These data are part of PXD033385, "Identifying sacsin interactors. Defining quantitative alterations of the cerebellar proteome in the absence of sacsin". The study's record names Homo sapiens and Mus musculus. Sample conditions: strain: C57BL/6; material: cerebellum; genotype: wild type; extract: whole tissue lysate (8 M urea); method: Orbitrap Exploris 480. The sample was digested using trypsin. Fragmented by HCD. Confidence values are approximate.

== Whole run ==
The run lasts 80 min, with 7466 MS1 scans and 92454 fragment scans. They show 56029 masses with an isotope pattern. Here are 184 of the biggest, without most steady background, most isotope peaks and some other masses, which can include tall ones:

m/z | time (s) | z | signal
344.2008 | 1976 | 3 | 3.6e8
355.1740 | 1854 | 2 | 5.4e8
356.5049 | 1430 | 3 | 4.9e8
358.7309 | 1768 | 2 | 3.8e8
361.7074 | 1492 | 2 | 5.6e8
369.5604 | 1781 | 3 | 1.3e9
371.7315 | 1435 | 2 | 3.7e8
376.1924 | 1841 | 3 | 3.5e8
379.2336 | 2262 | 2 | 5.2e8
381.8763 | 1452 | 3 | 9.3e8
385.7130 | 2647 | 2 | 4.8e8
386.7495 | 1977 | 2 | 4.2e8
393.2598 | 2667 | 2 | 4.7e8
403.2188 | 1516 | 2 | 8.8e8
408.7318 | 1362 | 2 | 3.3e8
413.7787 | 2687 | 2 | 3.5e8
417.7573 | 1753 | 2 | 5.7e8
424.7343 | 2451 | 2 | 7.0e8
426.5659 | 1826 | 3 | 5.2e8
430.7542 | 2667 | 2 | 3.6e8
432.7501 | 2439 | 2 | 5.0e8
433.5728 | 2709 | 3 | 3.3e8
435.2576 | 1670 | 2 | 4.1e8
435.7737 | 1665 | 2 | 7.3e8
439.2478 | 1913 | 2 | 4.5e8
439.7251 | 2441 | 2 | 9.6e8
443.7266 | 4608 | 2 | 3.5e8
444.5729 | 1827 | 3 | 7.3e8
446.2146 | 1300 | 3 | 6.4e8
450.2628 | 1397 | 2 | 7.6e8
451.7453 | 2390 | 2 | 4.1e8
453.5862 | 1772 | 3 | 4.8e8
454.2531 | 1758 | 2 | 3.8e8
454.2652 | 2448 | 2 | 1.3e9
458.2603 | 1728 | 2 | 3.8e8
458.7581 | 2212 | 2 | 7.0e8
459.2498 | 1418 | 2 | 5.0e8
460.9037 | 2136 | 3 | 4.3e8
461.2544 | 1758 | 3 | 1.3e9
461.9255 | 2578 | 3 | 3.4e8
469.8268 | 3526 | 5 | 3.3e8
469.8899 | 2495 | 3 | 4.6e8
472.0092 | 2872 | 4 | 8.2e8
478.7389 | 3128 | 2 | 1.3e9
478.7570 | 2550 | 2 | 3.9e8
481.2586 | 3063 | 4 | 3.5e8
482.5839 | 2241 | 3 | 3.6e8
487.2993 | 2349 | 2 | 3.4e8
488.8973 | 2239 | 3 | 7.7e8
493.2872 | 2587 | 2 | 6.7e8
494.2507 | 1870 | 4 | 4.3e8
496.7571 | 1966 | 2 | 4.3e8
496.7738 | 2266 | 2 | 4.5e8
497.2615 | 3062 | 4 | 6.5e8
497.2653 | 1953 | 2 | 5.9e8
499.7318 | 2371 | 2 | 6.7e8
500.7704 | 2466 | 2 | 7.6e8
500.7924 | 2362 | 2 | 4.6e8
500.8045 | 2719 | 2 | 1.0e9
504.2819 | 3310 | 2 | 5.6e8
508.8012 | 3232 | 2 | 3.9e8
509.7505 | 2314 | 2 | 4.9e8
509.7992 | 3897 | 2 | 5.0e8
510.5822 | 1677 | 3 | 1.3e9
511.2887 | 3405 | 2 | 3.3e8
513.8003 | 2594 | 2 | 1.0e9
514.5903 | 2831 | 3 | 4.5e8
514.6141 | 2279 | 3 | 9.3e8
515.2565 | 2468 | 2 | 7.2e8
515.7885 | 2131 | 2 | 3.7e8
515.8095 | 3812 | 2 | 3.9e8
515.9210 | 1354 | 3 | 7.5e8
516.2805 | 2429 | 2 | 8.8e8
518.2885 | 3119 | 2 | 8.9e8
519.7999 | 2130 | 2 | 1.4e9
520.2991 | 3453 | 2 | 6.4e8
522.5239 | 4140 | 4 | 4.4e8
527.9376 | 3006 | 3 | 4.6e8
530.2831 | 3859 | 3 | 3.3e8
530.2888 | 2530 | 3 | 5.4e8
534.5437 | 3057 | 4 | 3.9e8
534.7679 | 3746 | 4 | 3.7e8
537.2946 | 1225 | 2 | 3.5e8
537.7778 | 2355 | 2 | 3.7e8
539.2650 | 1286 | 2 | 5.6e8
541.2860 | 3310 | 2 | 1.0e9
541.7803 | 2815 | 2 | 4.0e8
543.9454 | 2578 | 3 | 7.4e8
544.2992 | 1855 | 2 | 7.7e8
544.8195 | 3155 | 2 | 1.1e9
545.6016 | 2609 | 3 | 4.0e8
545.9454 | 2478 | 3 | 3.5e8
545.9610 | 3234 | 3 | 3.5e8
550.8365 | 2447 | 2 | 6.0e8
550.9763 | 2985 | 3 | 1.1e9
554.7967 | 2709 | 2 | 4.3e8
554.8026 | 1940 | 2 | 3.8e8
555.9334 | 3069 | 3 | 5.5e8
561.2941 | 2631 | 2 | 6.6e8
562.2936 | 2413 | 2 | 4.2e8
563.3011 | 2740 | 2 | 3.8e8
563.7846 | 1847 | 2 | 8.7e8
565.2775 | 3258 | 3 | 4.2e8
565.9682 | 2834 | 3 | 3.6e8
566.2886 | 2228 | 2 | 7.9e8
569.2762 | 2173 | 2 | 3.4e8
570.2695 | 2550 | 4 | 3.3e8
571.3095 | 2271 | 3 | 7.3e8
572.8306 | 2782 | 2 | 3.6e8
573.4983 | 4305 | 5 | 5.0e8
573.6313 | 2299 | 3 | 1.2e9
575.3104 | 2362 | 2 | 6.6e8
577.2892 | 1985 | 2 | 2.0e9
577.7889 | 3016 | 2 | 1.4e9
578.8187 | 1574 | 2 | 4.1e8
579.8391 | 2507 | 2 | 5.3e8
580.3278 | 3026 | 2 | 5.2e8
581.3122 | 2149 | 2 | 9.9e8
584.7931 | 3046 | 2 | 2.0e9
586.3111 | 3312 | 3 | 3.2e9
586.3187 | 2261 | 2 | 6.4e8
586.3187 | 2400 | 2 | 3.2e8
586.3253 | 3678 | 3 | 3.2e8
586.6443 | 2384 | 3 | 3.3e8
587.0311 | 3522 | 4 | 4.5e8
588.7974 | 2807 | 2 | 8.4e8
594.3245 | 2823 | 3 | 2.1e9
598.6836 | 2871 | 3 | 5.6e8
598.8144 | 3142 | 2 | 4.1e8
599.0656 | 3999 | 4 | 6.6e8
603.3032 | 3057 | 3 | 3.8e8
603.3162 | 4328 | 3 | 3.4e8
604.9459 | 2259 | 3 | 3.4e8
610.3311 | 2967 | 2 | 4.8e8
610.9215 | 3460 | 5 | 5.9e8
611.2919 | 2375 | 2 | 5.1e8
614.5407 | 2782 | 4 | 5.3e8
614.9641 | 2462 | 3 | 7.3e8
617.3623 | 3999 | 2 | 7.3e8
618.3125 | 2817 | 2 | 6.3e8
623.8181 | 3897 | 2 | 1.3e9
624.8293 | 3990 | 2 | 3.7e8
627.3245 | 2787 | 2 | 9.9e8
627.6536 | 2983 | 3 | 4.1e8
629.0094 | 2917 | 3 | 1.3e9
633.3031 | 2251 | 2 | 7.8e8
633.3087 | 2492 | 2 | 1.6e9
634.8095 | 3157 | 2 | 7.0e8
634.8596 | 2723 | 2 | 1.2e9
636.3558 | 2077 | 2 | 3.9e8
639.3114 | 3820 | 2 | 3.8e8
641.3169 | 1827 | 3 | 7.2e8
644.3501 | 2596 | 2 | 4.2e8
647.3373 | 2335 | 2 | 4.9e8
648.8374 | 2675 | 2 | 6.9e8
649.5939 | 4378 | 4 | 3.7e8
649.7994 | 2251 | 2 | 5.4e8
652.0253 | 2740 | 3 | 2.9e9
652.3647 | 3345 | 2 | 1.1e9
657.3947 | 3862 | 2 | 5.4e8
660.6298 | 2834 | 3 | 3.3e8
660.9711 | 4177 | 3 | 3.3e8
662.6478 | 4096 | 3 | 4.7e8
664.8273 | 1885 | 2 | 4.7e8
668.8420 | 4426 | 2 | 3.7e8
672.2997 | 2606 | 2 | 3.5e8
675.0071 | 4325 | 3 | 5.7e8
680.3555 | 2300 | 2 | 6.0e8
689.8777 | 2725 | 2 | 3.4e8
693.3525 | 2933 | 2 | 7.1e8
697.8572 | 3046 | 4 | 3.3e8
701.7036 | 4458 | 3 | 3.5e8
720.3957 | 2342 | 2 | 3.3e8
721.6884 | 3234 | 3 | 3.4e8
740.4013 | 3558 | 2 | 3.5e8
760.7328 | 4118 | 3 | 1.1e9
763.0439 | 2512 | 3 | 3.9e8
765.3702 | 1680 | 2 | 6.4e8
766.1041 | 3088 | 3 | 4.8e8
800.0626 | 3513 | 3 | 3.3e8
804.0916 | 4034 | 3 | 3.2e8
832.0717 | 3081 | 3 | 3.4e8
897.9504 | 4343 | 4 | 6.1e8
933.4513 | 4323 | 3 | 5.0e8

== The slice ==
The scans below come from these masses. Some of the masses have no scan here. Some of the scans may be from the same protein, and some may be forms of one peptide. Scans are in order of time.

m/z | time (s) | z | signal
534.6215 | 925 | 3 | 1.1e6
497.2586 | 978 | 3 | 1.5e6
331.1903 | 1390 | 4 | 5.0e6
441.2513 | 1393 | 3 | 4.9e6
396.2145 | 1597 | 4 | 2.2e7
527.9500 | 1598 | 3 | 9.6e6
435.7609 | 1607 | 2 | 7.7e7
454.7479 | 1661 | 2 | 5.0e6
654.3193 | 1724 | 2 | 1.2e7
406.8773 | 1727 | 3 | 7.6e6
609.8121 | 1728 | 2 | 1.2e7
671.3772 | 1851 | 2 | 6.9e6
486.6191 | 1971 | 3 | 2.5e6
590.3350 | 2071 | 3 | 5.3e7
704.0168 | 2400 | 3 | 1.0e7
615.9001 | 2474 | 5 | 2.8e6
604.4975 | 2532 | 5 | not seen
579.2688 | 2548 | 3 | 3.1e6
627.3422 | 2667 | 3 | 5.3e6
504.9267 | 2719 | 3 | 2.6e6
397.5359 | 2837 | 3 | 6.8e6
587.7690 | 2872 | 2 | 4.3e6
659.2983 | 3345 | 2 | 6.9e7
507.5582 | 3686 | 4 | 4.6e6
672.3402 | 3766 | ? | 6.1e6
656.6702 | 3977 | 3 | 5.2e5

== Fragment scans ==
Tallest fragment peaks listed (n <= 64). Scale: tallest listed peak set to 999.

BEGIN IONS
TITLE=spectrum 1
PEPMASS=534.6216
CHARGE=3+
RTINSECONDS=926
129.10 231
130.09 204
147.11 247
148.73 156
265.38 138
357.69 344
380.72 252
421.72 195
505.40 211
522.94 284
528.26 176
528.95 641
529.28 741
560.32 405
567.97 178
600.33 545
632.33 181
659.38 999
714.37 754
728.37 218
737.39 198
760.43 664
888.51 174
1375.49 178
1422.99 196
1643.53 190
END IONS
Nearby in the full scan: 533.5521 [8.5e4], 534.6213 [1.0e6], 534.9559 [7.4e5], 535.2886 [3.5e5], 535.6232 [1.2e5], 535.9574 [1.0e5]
Identified fragments: y6 = 659.38, b6 = 714.37, b4 = 529.28, y7 = 760.43, precursor-17^3 = 528.95, b5 = 600.33, y5 = 560.32, b6^2 = 357.69, y7^2 = 380.72, y1 = 147.11, y1-18 = 129.10, b13^2 = 728.37, y1-17 = 130.09, b7^2 = 421.72, y8 = 888.51
Hits:
1. MRQLANQTVGRAEK (0.99)

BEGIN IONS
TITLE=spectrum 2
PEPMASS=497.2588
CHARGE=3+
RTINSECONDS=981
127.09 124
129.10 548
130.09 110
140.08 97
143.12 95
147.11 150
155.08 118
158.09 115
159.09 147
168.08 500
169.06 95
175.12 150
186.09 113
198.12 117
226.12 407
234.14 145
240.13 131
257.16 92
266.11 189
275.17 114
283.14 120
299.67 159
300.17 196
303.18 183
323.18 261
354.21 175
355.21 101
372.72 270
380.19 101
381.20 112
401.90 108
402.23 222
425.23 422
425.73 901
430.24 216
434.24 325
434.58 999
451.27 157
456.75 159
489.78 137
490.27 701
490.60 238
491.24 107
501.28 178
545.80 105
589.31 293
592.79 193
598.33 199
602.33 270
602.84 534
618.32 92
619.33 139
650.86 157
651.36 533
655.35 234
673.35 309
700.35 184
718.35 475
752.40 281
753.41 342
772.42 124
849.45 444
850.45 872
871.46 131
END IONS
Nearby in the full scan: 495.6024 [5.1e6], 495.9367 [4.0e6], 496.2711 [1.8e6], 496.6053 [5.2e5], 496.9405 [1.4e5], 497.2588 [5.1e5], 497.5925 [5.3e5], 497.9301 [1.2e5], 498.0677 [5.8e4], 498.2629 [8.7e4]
Identified fragments: b2^2 = 129.10, y5 = 718.35, b6 = 673.35, y4 = 589.31, y5-18 = 700.35, y1 = 147.11, W immonium = 159.09, b7 = 772.42, y2 = 275.17, y1-17 = 130.09, y2-18 = 257.16
Hits:
1. KKESEAVEWQQK (0.99)

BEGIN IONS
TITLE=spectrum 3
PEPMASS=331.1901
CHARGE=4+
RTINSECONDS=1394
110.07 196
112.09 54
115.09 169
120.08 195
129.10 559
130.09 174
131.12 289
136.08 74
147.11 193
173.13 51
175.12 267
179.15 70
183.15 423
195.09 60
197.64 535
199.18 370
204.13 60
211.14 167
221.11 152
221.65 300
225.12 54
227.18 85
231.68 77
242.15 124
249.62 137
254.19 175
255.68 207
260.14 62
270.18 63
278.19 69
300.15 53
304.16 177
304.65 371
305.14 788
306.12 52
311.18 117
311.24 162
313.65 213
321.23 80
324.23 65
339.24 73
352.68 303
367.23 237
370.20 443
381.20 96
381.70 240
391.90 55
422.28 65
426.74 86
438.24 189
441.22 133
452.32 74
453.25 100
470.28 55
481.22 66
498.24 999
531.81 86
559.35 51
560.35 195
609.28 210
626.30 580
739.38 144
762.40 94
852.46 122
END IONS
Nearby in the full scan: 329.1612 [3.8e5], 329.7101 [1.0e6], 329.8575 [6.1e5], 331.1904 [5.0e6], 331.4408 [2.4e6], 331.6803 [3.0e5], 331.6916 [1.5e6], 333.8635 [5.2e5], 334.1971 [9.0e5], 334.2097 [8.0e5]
Identified fragments: y4 = 498.24, y5-17^2 = 305.14, y5 = 626.30, y6^2 = 370.20, internal PI-28 = 183.15, y5-18^2 = 304.65, internal IL-28 = 199.18, y1 = 175.12, y5^2 = 313.65, y5-17 = 609.28, H immonium = 110.07, y2 = 304.16, internal PI = 211.14, y3^2 = 221.11, y6 = 739.38, y4^2 = 249.62, y3 = 441.22, internal LQ = 242.15, y7 = 852.46, b4-17 = 453.25, y9^2 = 531.81, y7^2 = 426.74, internal IL = 227.18, internal KPIL = 452.32, internal KPI = 339.24, y4-17 = 481.22, internal PIL = 324.23, b2 = 260.14, internal GH = 195.09, b4 = 470.28, R-17 immonium = 112.09
Hits:
1. MKPILLQGHER (0.99)

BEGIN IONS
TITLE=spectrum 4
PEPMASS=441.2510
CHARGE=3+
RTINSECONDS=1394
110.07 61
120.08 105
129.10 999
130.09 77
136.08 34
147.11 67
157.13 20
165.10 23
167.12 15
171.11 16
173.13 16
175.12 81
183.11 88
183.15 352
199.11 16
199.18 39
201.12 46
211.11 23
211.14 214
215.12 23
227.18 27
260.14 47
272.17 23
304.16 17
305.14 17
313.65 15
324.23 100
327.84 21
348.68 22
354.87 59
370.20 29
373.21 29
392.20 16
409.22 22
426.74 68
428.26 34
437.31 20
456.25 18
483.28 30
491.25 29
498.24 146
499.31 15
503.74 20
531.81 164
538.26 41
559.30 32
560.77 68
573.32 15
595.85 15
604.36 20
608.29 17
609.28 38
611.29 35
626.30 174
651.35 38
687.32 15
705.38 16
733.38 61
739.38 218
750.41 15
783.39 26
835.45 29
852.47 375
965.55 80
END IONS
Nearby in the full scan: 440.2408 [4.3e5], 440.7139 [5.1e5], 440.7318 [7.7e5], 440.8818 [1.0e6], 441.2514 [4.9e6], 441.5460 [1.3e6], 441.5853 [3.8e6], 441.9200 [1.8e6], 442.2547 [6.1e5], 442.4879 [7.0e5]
The same neutral mass as scan 3, at another charge and at about the same time. The peaks in common include scan 3's y4, y5, y5^2, y6, y6^2, y7, y7^2 and y9^2.
Identified fragments: y7 = 852.47, y6 = 739.38, y5 = 626.30, y9^2 = 531.81, y4 = 498.24, internal PIL = 324.23, y1 = 175.12, y8 = 965.55, y7^2 = 426.74, H immonium = 110.07, y9^3 = 354.87, b2 = 260.14, y5-17 = 609.28, y8^2 = 483.28, y7-17 = 835.45, y6^2 = 370.20, internal PILL = 437.31, y5-17^2 = 305.14, y5-18 = 608.29, y2 = 304.16, y10^2 = 595.85, y5^2 = 313.65
Hits:
1. MKPILLQGHER (0.99)

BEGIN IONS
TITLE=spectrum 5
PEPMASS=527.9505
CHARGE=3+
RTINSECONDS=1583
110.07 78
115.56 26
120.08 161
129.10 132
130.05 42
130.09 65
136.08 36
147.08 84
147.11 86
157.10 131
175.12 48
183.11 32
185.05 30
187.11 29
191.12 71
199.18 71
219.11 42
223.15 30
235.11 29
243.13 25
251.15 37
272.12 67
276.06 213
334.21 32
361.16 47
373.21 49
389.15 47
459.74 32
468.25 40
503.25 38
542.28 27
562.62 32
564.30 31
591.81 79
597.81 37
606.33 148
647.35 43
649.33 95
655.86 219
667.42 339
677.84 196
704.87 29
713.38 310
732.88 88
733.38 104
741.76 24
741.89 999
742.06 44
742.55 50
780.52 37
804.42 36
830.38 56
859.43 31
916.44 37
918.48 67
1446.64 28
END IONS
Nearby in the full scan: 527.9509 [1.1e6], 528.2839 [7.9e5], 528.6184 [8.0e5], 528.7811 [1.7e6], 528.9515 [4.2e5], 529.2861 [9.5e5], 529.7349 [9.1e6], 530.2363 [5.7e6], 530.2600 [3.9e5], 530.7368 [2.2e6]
Identified fragments: y12^2 = 741.89, y11^2 = 713.38, y10^2 = 655.86, y9^2 = 606.33, a2 = 129.10, b2 = 157.10, y12-17^2 = 733.38, y12-18^2 = 732.88, y1 = 147.11, y7-17 = 918.48, b3 = 272.12, y1-17 = 130.09, y7^2 = 468.25, y9-17^2 = 597.81, Y immonium = 136.08, y7-17^2 = 459.74, y11-17^2 = 704.87
Hits:
1. VGDVYIPRDRYTK (0.99)

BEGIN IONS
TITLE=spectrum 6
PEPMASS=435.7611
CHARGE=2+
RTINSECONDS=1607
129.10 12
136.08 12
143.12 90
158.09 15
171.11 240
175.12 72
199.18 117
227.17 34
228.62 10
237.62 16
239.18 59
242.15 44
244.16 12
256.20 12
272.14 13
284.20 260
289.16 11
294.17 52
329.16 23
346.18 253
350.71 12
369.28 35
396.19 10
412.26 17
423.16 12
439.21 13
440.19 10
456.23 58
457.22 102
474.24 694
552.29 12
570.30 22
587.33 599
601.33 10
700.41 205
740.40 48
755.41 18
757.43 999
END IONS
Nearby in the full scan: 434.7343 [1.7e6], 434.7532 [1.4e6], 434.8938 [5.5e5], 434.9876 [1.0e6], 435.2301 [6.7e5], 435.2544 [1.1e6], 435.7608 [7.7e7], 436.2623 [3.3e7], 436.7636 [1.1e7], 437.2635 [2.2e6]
Identified fragments: y7 = 757.43, y4 = 474.24, y5 = 587.33, b3 = 284.20, y3 = 346.18, b2 = 171.11, y6 = 700.41, internal LI-28 = 199.18, y4-17 = 457.22, a2 = 143.12, y1 = 175.12, y4-18 = 456.23, y5^2 = 294.17, y7-17 = 740.40, internal IQ = 242.15, internal LI = 227.17, y3-17 = 329.16, y5-17 = 570.30, internal GLIQ = 412.26, y4^2 = 237.62, y1-17 = 158.09, y2-17 = 272.14, y6^2 = 350.71, a3 = 256.20, y2 = 289.16
Hits:
1. IGLIQGNR (0.99)

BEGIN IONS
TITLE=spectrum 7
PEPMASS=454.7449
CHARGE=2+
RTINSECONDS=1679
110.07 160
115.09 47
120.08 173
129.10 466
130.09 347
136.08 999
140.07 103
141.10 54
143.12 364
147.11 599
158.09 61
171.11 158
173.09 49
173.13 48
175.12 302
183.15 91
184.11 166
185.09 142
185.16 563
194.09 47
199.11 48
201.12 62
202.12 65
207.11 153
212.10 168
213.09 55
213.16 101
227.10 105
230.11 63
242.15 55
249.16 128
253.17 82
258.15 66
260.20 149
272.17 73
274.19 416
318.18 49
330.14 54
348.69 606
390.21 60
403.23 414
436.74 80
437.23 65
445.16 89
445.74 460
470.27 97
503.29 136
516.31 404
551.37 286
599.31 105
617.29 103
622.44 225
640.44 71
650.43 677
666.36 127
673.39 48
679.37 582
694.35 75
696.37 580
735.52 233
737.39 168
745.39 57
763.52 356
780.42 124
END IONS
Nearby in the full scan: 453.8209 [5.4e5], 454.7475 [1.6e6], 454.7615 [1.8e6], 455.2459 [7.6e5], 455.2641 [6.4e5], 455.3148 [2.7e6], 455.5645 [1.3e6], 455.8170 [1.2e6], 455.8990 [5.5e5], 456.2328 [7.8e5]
Identified fragments: Y immonium = 136.08, y5 = 679.37, precursor-18^2 = 445.74, y2 = 274.19, y3 = 403.23, y4 = 516.31, y1 = 175.12, b2-18 = 212.10, y6 = 780.42, b5-18 = 617.29, a2 = 202.12, b2 = 230.11, y1-17 = 158.09, b2-17 = 213.09
Hits:
1. QTYLEVR (0.99)

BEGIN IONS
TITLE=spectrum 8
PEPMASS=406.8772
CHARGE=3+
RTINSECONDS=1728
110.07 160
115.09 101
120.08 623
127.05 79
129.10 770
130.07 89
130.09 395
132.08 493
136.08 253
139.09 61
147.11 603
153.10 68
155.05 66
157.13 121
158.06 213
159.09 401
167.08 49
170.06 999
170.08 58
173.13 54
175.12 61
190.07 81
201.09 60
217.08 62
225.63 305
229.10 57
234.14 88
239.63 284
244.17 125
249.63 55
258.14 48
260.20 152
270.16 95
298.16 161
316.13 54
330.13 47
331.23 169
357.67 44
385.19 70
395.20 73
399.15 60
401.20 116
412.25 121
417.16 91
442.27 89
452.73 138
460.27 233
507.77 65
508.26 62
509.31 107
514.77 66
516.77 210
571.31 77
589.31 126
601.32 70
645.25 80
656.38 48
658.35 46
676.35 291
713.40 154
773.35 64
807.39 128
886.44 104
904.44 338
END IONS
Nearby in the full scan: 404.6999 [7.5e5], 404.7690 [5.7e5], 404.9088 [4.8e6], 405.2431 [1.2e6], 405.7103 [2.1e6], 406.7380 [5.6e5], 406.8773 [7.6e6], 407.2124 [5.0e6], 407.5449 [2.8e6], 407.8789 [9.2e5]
Identified fragments: y1-18 = 129.10, y1 = 147.11, W immonium = 159.09, y1-17 = 130.09, y8 = 904.44, y6 = 676.35, y4 = 460.27, y9^2 = 516.77, y3 = 331.23, b2-17 = 298.16, y2 = 260.20, y8^2 = 452.73, y7 = 807.39, y5 = 589.31, precursor-17^3 = 401.20, y8-18 = 886.44, internal SEEA = 417.16, y4-18 = 442.27, internal PMSEEA = 645.25, y5-18 = 571.31, b3-17 = 395.20, y9-18^2 = 507.77, y9-17^2 = 508.26, internal PMS = 316.13, internal EEA = 330.13
Hits:
1. WKPMSEEAIK (0.99)

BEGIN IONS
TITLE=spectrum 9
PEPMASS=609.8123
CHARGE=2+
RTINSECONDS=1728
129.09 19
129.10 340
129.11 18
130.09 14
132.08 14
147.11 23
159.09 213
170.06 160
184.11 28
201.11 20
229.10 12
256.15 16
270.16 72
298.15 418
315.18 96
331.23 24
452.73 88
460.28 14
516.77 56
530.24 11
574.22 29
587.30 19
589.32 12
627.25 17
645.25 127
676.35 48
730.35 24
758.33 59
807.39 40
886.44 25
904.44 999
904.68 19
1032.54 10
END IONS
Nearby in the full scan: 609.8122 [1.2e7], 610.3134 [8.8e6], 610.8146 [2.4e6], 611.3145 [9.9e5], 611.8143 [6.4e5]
Same neutral mass as scan 8, in a different charge state and at about the same time. Shared peaks include that scan's y3, y4, y5, y6, y7, y8, y8^2 and y9^2.
Identified fragments: y8 = 904.44, b2-17 = 298.15, y1-18 = 129.10, W immonium = 159.09, internal PMSEEA = 645.25, b2 = 315.18, y8^2 = 452.73, y9^2 = 516.77, y6 = 676.35, y7 = 807.39, internal PMSEE = 574.22, y8-18 = 886.44, y3 = 331.23, y1 = 147.11, internal PM-28 = 201.11, y1-17 = 130.09, y4 = 460.28, y5 = 589.32, internal PM = 229.10, y9 = 1032.54
Hits:
1. WKPMSEEAIK (0.99)

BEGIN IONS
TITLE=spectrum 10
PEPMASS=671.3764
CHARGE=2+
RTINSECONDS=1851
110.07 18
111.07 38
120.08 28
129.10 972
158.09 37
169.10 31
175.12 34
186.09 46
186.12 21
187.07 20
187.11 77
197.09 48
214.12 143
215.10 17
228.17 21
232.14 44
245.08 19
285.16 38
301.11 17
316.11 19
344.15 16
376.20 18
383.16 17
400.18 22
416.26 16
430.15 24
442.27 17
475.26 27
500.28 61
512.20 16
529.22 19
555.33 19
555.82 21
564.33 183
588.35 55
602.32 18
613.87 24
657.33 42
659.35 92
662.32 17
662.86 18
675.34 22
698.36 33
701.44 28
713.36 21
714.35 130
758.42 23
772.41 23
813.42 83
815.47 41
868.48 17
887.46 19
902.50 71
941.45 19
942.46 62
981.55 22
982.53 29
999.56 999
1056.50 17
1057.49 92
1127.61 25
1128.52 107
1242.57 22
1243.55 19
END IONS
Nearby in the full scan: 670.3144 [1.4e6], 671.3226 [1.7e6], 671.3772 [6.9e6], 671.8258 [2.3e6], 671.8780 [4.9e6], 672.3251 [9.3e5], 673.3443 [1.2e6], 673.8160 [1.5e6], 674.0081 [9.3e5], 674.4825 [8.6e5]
Identified fragments: y9 = 999.56, y10^2 = 564.33, internal VN = 214.12, a2 = 187.11, y8 = 902.50, y9^2 = 500.28, y5 = 588.35, b2-18 = 197.09, y7 = 815.47, y1-17 = 158.09, y1 = 175.12, y9-17 = 982.53, y6 = 701.44, y4 = 475.26, y11^2 = 613.87, y9-18 = 981.55, internal VK = 228.17, internal VN-28 = 186.12, y10-17^2 = 555.82, y10-18^2 = 555.33, precursor-17^2 = 662.86, y3 = 376.20, b2 = 215.10
Hits:
1. DVKPSNILVNSR (0.99)

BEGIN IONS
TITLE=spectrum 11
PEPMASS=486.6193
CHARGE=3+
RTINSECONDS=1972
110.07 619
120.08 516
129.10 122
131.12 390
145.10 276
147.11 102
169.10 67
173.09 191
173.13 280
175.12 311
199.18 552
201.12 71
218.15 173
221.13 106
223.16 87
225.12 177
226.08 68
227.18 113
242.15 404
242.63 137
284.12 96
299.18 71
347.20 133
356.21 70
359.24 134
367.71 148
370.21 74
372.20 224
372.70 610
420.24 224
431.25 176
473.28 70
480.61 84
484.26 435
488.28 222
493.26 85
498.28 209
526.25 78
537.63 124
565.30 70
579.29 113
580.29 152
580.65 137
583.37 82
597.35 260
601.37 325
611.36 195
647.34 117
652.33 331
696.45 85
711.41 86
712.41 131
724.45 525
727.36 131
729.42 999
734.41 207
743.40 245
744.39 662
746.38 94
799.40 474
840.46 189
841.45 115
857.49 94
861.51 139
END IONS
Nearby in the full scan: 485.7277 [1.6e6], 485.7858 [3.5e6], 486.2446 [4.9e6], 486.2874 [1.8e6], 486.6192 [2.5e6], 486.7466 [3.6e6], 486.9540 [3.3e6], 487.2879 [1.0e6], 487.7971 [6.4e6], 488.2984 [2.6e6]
Identified fragments: precursor^2 = 729.42, H immonium = 110.07, b6 = 724.45, y4 = 484.26, y10^2 = 601.37, y1 = 175.12, y5 = 597.35, b4 = 498.28, y6 = 734.41, b5 = 611.36, b7^2 = 431.25, y6^2 = 367.71, b7 = 861.51, y4^2 = 242.63, y3 = 347.20, a6 = 696.45, precursor-18^3 = 480.61, a5 = 583.37, y5^2 = 299.18
Hits:
1. (carb)-GRLQILHIHTAR (0.30)

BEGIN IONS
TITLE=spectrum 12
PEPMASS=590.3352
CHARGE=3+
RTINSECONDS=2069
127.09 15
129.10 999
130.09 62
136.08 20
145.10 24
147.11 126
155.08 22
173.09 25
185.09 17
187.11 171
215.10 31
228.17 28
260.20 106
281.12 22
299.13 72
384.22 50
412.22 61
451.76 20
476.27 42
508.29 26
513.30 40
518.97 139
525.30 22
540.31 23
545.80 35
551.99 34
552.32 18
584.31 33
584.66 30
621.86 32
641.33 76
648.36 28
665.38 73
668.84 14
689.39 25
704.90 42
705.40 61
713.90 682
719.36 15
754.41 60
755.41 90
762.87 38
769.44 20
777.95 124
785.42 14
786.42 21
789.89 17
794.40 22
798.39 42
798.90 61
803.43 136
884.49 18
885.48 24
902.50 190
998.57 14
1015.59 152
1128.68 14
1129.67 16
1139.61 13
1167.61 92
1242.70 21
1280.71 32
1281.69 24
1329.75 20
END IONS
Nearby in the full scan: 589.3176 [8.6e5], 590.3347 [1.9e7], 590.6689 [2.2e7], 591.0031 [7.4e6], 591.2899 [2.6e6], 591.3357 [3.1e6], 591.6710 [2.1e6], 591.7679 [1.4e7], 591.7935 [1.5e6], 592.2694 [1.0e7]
Compared with scan 10, the neutral mass is about 427.25 Da heavier. Shared peaks include scan 10's b2. Moved by the same mass: that scan's y3 to 803.43 (y7 here), y4 to 902.50 (y8 here), y5 to 1015.59 (y9 here), y6 to 1128.68 (y10 here), y7 to 1242.70 (y11 here).
Identified fragments: y1-18 = 129.10, y13^2 = 713.90, y8 = 902.50, a2 = 187.11, y9 = 1015.59, y14^3 = 518.97, y7 = 803.43, y1 = 147.11, y14^2 = 777.95, y2 = 260.20, b14^2 = 755.41, b6 = 641.33, y12^2 = 665.38, internal PSN = 299.13, y1-17 = 130.09, y13-17^2 = 705.40, internal PSNI = 412.22, b7 = 754.41, y13^3 = 476.27, y13-18^2 = 704.90, y15^3 = 551.99, y11^2 = 621.86, b2 = 215.10, precursor-17^3 = 584.66, internal VK = 228.17, y6 = 689.39, y8-17 = 885.48, internal PSN-18 = 281.12, internal PSNIL = 525.30, y11 = 1242.70, y14-17^2 = 769.44, y12 = 1329.75, y8^2 = 451.76, y8-18 = 884.49, internal PS = 185.09, y10 = 1128.68, y9-17 = 998.57, y7-18 = 785.42
Hits:
1. DVKPSNILVNSRGEIK (0.99)

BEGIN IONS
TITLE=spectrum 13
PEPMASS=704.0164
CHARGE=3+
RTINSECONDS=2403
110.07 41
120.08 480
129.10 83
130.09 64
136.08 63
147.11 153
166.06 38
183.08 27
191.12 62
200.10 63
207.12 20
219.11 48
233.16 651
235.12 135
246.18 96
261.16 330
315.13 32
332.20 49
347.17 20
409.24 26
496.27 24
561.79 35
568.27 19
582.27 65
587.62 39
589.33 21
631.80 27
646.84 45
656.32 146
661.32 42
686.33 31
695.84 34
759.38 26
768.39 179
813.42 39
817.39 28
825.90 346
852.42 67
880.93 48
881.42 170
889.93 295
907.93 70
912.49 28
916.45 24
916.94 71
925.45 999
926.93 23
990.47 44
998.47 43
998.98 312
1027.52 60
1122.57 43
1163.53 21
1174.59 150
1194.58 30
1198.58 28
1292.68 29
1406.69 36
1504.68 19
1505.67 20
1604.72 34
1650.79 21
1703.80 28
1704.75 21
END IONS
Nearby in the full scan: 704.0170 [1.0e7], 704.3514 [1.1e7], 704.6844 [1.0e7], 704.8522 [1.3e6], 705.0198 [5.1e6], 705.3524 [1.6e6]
Identified fragments: y16^2 = 925.45, a2 = 233.16, F immonium = 120.08, y14^2 = 825.90, b2 = 261.16, y17^2 = 998.98, y15^2 = 889.93, y13^2 = 768.39, y15-17^2 = 881.42, y1 = 147.11, y2 = 246.18, y1-18 = 129.10, y16-17^2 = 916.94, y7 = 852.42, y1-17 = 130.09, Y immonium = 136.08, internal AQ = 200.10, internal FA-28 = 191.12, b3 = 332.20, internal FA = 219.11, y11^2 = 646.84, y17-17^2 = 990.47, y9 = 1122.57, y9^2 = 561.79, internal AQD = 315.13, y11 = 1292.68, y14-17^2 = 817.39, y3 = 409.24, y13-18^2 = 759.38, y4 = 496.27, y14 = 1650.79, internal FAQ = 347.17
Hits:
1. IFAQDENGINRPVC(cam)SYVK (0.99)

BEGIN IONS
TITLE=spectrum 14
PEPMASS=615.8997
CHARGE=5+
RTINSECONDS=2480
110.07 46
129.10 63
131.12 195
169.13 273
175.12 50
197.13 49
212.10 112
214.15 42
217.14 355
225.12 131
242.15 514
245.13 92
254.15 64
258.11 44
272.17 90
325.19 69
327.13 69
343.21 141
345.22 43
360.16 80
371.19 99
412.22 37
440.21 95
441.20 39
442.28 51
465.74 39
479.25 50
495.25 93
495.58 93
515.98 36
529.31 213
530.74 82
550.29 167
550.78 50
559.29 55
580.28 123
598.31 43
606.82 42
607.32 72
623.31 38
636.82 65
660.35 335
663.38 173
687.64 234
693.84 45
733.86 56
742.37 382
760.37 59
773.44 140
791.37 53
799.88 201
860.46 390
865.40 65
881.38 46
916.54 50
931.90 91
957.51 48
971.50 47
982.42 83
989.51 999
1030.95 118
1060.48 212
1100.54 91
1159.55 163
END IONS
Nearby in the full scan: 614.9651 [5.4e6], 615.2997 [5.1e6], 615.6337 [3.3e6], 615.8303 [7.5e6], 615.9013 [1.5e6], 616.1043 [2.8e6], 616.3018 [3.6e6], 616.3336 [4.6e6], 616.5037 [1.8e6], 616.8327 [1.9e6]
Identified fragments: y18^3 = 687.64, b6 = 663.38, b5 = 550.29, y18^2 = 1030.95, y16^2 = 931.90, y17^2 = 982.42, y1-18 = 129.10, y15^2 = 881.38, H immonium = 110.07
Hits:
1. HLEGLLPVGVPTTDTQRTEDTQHC(cam)GEGK (0.60)
Probable second peptide in the scan: LQESLMSVAPR [z=2] - y1 = 175.12, b2 = 242.15, y2 = 272.17, y3 = 343.21, b3 = 371.19, y4 = 442.28, y5 = 529.31, y6 = 660.35, y7 = 773.44, y8 = 860.46, y9 = 989.51

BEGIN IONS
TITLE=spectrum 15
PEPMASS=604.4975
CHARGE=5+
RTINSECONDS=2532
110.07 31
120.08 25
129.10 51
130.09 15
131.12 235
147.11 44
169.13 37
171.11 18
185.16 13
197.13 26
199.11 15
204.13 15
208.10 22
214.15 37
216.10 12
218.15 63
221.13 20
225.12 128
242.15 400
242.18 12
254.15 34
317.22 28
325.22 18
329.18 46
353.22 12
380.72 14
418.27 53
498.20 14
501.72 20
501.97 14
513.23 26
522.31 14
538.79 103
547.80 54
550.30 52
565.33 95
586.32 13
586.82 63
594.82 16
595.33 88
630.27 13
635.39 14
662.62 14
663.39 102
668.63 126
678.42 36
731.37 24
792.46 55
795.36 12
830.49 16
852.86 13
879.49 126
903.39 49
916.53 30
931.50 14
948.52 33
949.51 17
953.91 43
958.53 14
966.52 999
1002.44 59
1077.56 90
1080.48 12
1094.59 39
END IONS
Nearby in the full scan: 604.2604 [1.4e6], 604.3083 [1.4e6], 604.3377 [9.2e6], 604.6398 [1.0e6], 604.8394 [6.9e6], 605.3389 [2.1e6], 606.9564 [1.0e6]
Identified fragments: y18^3 = 668.63, b6 = 663.39, y18^2 = 1002.44, b5 = 550.30, y1-18 = 129.10, y16^2 = 903.39, y1 = 147.11, y17^2 = 953.91, H immonium = 110.07, b9 = 916.53, b18-18^2 = 949.51, y2 = 204.13, y1-17 = 130.09, a6 = 635.39, b7^2 = 380.72, a5 = 522.31, y6 = 630.27, y15^2 = 852.86, y14^2 = 795.36, y20^2 = 1080.48
Hits:
1. HLEGLLPVGVPTTDTQRTEDTQHCGEGK (0.99)

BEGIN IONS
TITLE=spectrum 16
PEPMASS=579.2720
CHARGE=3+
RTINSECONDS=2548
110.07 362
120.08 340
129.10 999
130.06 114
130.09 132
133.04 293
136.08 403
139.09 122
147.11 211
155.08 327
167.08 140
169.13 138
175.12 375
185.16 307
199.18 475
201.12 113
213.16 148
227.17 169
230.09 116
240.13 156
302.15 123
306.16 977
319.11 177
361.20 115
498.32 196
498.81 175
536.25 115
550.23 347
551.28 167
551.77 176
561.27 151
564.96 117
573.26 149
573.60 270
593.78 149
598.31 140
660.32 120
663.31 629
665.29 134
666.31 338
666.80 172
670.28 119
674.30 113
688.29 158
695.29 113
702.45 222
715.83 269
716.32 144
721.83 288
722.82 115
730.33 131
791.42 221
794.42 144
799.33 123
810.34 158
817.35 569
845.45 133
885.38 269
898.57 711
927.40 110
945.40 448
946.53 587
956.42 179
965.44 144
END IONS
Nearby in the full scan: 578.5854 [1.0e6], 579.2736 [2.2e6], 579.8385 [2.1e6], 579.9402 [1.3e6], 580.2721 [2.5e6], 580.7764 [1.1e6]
Identified fragments: y2 = 306.16, y5 = 663.31, b6 = 817.35, b7 = 945.40, y1 = 175.12, y4 = 550.23, precursor-17^3 = 573.60, b11^2 = 715.83, y6 = 791.42, b6-18 = 799.33, b7-18 = 927.40
Hits:
1. EERSWEQKLEDMR (0.99)

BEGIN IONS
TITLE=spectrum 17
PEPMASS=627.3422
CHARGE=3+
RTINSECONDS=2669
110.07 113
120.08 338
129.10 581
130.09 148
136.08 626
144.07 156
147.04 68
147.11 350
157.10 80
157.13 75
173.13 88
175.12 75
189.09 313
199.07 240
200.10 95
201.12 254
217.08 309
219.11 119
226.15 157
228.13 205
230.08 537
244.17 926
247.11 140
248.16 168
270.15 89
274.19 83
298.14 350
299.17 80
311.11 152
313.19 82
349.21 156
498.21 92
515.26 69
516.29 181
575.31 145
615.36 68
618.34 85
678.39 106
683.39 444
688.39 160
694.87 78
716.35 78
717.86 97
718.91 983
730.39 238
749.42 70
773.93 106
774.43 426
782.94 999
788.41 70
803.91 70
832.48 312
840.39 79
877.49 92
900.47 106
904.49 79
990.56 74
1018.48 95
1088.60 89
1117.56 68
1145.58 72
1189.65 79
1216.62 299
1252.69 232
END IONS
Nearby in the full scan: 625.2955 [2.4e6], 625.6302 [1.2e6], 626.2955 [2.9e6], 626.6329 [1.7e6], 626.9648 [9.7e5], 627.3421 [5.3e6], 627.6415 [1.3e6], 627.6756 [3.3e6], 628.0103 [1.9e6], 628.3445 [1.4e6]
Identified fragments: y14^2 = 782.94, y13^2 = 718.91, y1-18 = 129.10, y12^2 = 683.39, y14-17^2 = 774.43, y1 = 147.11, b3-18 = 298.14, a2 = 189.09, y15^2 = 832.48, b2 = 217.08, internal TV = 201.12, b2-18 = 199.07, y11 = 1252.69, internal VQ = 228.13, y2 = 248.16, y6 = 688.39, y3 = 349.21, y1-17 = 130.09, y5 = 575.31, internal PVRPDL = 678.39, y14-18^2 = 773.93, y8 = 900.47, internal QA = 200.10, b5-17 = 498.21, internal TV-28 = 173.13, y11-17^2 = 618.34, internal QAL = 313.19, internal VQA = 299.17
Hits:
1. DTVQALPVRPDLPETTK (0.99)

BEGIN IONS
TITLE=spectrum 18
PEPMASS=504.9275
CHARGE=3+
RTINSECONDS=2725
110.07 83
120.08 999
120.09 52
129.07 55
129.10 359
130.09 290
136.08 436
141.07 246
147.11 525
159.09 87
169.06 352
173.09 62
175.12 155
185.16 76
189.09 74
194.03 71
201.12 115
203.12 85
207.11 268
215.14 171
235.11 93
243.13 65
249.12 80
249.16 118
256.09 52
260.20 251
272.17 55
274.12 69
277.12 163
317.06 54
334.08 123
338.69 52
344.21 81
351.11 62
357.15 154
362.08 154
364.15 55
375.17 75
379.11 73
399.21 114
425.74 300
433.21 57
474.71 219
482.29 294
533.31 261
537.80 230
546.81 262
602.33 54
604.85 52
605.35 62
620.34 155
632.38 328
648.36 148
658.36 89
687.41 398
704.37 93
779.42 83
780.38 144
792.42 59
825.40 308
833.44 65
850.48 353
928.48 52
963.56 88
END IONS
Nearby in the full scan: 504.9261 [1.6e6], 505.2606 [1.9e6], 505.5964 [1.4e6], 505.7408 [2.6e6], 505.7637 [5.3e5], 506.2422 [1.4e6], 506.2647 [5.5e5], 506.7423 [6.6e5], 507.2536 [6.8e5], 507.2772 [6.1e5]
Identified fragments: F immonium = 120.08, y1 = 147.11, Y immonium = 136.08, y6 = 687.41, y1-18 = 129.10, y7 = 850.48, b2-18 = 169.06, y7^2 = 425.74, y8^2 = 482.29, y1-17 = 130.09, internal SF-28 = 207.11, y9^2 = 546.81, y2 = 260.20, y9-18^2 = 537.80, internal EL-28 = 215.14, internal FE = 277.12, y10^2 = 620.34, internal SF = 235.11, y8 = 963.56, y6^2 = 344.21, internal FE-28 = 249.12, internal EL = 243.13, y7-17 = 833.44, internal SFE = 364.15, b3-18 = 256.09
Hits:
1. EGSFELYGDRVLK (0.99)

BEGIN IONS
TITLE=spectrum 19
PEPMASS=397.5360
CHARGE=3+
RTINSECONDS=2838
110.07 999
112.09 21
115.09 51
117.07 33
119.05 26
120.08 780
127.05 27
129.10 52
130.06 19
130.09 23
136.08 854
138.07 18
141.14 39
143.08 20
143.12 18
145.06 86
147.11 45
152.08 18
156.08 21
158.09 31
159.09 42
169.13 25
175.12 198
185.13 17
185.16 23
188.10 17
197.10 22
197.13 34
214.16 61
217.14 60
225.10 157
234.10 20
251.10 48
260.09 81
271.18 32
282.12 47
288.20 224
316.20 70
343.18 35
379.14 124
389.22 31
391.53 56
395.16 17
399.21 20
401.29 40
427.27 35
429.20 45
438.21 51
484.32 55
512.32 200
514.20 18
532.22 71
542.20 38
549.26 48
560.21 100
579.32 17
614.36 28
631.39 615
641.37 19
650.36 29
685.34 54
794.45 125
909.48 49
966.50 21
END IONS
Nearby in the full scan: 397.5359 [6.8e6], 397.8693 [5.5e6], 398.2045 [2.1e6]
Identified fragments: H immonium = 110.07, Y immonium = 136.08, F immonium = 120.08, y5 = 631.39, y2 = 288.20, y1 = 175.12, b2 = 225.10, y6 = 794.45, b4-18 = 379.14, b5 = 560.21, internal SG = 145.06, internal SGD = 260.09, a5 = 532.22, y5^2 = 316.20, precursor-18^3 = 391.53, y4 = 484.32, y7 = 909.48, b3 = 282.12, y3 = 401.29, b5-18 = 542.20, internal T(-h2o)L = 197.13, internal SG-28 = 117.07, y2-17 = 271.18, y1-17 = 158.09, y6-17^2 = 389.22, y5-17 = 614.36, internal SG-18 = 127.05, internal T(-h2o)L-28 = 169.13, a2 = 197.10, R-17 immonium = 112.09, y8 = 966.50
Hits:
1. HSGDYFT(-h2o)LLR (0.90)

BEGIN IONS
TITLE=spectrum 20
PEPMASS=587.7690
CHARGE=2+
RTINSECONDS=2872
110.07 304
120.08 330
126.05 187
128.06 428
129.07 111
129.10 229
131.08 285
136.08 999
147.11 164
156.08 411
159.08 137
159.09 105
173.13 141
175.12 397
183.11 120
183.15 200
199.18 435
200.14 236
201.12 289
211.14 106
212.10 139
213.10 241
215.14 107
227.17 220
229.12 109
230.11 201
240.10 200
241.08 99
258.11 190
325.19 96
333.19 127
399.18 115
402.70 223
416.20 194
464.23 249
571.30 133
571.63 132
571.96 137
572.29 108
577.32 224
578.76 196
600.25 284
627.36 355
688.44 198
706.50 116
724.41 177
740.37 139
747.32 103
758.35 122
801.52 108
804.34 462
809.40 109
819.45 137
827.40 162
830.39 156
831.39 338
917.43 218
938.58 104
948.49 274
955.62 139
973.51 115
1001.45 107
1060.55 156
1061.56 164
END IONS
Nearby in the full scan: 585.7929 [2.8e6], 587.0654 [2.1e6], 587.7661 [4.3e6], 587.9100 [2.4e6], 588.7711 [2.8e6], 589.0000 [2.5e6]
Identified fragments: y7 = 804.34, y1 = 156.08, F immonium = 120.08, H immonium = 110.07, y5 = 600.25, y2 = 213.10, y8 = 917.43, a2 = 230.11, b2-18 = 240.10, precursor-18^2 = 578.76, b2 = 258.11, b7-18 = 758.35, y3 = 399.18, b9-18 = 1001.45, W immonium = 159.09, y6 = 747.32, b2-17 = 241.08
Hits:
1. QEIGFSNWGH (0.99)

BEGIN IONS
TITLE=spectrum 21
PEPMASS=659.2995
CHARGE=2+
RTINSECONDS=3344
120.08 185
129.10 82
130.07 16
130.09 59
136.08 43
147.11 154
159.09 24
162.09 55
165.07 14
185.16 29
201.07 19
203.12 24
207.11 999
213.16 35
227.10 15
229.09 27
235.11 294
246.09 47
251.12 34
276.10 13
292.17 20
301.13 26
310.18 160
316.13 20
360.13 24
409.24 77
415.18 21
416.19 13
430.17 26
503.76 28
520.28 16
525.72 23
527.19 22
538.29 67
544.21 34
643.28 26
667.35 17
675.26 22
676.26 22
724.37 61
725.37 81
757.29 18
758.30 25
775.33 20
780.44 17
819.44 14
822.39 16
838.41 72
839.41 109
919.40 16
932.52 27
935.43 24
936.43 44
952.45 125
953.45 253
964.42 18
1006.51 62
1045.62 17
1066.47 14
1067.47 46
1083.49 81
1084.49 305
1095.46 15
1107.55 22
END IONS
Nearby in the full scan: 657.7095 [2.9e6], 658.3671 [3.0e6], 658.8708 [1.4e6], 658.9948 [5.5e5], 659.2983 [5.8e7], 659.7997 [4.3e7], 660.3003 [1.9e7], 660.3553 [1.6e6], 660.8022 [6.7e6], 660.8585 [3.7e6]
Identified fragments: a2 = 207.11, b2 = 235.11, F immonium = 120.08, y2 = 310.18, y1 = 147.11, y7 = 952.45, y1-18 = 129.10, y8 = 1083.49, y3 = 409.24, y6 = 838.41, y4 = 538.29, y5 = 724.37, y1-17 = 130.09, internal MN = 246.09, Y immonium = 136.08, internal NN = 229.09, internal NW = 301.13, internal NWE = 430.17, W immonium = 159.09, y7-17 = 935.43, internal MNN = 360.13, internal NNW = 415.18, internal WE = 316.13, y2-18 = 292.17, y4-18 = 520.28, y8-17 = 1066.47
Hits:
1. SFMNNWEVYK (0.99)

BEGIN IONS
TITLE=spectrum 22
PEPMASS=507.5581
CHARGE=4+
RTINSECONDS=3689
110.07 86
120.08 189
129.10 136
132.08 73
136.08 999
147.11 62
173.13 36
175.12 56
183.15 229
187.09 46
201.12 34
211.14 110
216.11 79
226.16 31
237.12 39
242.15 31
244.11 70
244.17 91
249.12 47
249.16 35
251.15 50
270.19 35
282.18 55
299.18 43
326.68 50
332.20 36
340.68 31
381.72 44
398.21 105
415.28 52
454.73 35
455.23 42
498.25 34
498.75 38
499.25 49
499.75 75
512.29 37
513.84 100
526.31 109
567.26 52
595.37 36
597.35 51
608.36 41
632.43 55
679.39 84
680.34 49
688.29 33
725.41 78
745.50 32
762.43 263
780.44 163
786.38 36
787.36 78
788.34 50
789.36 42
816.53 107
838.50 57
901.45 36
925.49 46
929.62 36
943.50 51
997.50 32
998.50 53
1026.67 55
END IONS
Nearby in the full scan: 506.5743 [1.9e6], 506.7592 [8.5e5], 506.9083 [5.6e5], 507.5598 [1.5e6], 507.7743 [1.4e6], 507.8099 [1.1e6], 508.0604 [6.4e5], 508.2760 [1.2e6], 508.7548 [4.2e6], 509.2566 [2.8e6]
Identified fragments: Y immonium = 136.08, internal PI-28 = 183.15, F immonium = 120.08, y1-18 = 129.10, internal PI = 211.14, b4 = 526.31, y7 = 816.53, y9^2 = 513.84, y2 = 244.17, b6 = 725.41, y1 = 147.11, b7 = 838.50, internal PIA = 282.18, y9 = 1026.67, y5 = 632.43, b5 = 597.35, b5^2 = 299.18, y8 = 929.62, y10^2 = 595.37, internal AIF = 332.20, b2 = 270.19, y6 = 745.50, y2-18 = 226.16, internal LQ = 242.15
Hits:
1. RLQQAQLYPIAIFIKPK (0.99)

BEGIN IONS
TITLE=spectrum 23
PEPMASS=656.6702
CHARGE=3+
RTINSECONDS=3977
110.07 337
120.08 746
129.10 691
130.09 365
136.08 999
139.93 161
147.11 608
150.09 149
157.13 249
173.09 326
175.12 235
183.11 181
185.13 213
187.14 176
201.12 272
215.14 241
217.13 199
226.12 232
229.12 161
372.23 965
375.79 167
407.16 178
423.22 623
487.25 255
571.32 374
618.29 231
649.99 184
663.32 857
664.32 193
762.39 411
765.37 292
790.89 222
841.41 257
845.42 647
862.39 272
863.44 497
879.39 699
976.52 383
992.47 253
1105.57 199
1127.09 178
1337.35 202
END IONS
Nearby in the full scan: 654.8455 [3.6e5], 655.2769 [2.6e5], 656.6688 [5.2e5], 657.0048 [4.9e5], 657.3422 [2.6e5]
Identified fragments: Y immonium = 136.08, y3 = 372.23, b6 = 663.32, F immonium = 120.08, y7 = 879.39, y1-18 = 129.10, b8-18 = 845.42, b8-18^2 = 423.22, y1 = 147.11, b8 = 863.44, b7 = 762.39, b9 = 976.52, y1-17 = 130.09, internal VT = 201.12, y4 = 487.25, internal TL = 215.14, internal PQ = 226.12, y5 = 618.29, y9 = 1105.57, internal VT-18 = 183.11, internal TL-28 = 187.14
Hits:
1. SRAAYNVTLLNFMDPQK (0.99)

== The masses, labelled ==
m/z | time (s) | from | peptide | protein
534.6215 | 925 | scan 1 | MRQLANQTVGRAEK | Arhgap44
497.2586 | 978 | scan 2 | KKESEAVEWQQK | Msn
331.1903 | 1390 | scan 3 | MKPILLQGHER | Eif3i
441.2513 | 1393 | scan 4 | MKPILLQGHER | Eif3i
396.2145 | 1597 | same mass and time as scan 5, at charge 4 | VGDVYIPRDRYTK | Srsf2
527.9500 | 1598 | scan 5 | VGDVYIPRDRYTK | Srsf2
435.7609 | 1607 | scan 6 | IGLIQGNR | Pfkm
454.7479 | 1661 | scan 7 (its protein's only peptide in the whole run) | QTYLEVR | ARHGEF33 (rests on one peptide)
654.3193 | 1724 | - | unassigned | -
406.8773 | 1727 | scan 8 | WKPMSEEAIK | Cep76
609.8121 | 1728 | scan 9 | WKPMSEEAIK | Cep76
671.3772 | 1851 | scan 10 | DVKPSNILVNSR | Map2k1 (or a close relative)
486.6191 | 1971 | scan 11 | (carb)-GRLQILHIHTAR (only a guess) | Nsf, if the peptide is right
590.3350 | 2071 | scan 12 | DVKPSNILVNSRGEIK | Map2k1 (or a close relative)
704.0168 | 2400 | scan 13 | IFAQDENGINRPVC(cam)SYVK | Cep76
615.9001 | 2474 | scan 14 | HLEGLLPVGVPTTDTQRTEDTQHC(cam)GEGK (uncertain) | Slc38a3, if the peptide is right
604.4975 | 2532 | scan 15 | HLEGLLPVGVPTTDTQRTEDTQHCGEGK | Slc38a3
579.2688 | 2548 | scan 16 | EERSWEQKLEDMR | Cdc37
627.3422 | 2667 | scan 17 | DTVQALPVRPDLPETTK | Fmn2
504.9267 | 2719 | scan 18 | EGSFELYGDRVLK | Oscp1
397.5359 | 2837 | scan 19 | HSGDYFT(-h2o)LLR | Usp9x
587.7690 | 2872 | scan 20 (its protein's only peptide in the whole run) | QEIGFSNWGH | Mid1ip1 (rests on one peptide)
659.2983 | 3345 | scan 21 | SFMNNWEVYK | Pfkm
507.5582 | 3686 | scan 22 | RLQQAQLYPIAIFIKPK | Dlg3
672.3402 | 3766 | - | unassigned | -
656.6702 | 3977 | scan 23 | SRAAYNVTLLNFMDPQK | Fto

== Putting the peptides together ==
- Scans 6 and 21: 2 peptides of ATP-dependent 6-phosphofructokinase, muscle type (Pfkm, P47857). These scans cover residues 377-386 and 425-432 of its 780 residues.
- Scans 8, 9 and 13: 2 peptides of Centrosomal protein of 76 kDa (Cep76, Q0VEJ0). These scans cover residues 308-325 and 488-497 of its 659 residues.
- Scans 10 and 12: 2 peptides of Dual specificity mitogen-activated protein kinase kinase 1 (Map2k1, P31938). These scans cover residues 190-205 of its 393 residues. Each could also come from a close relative.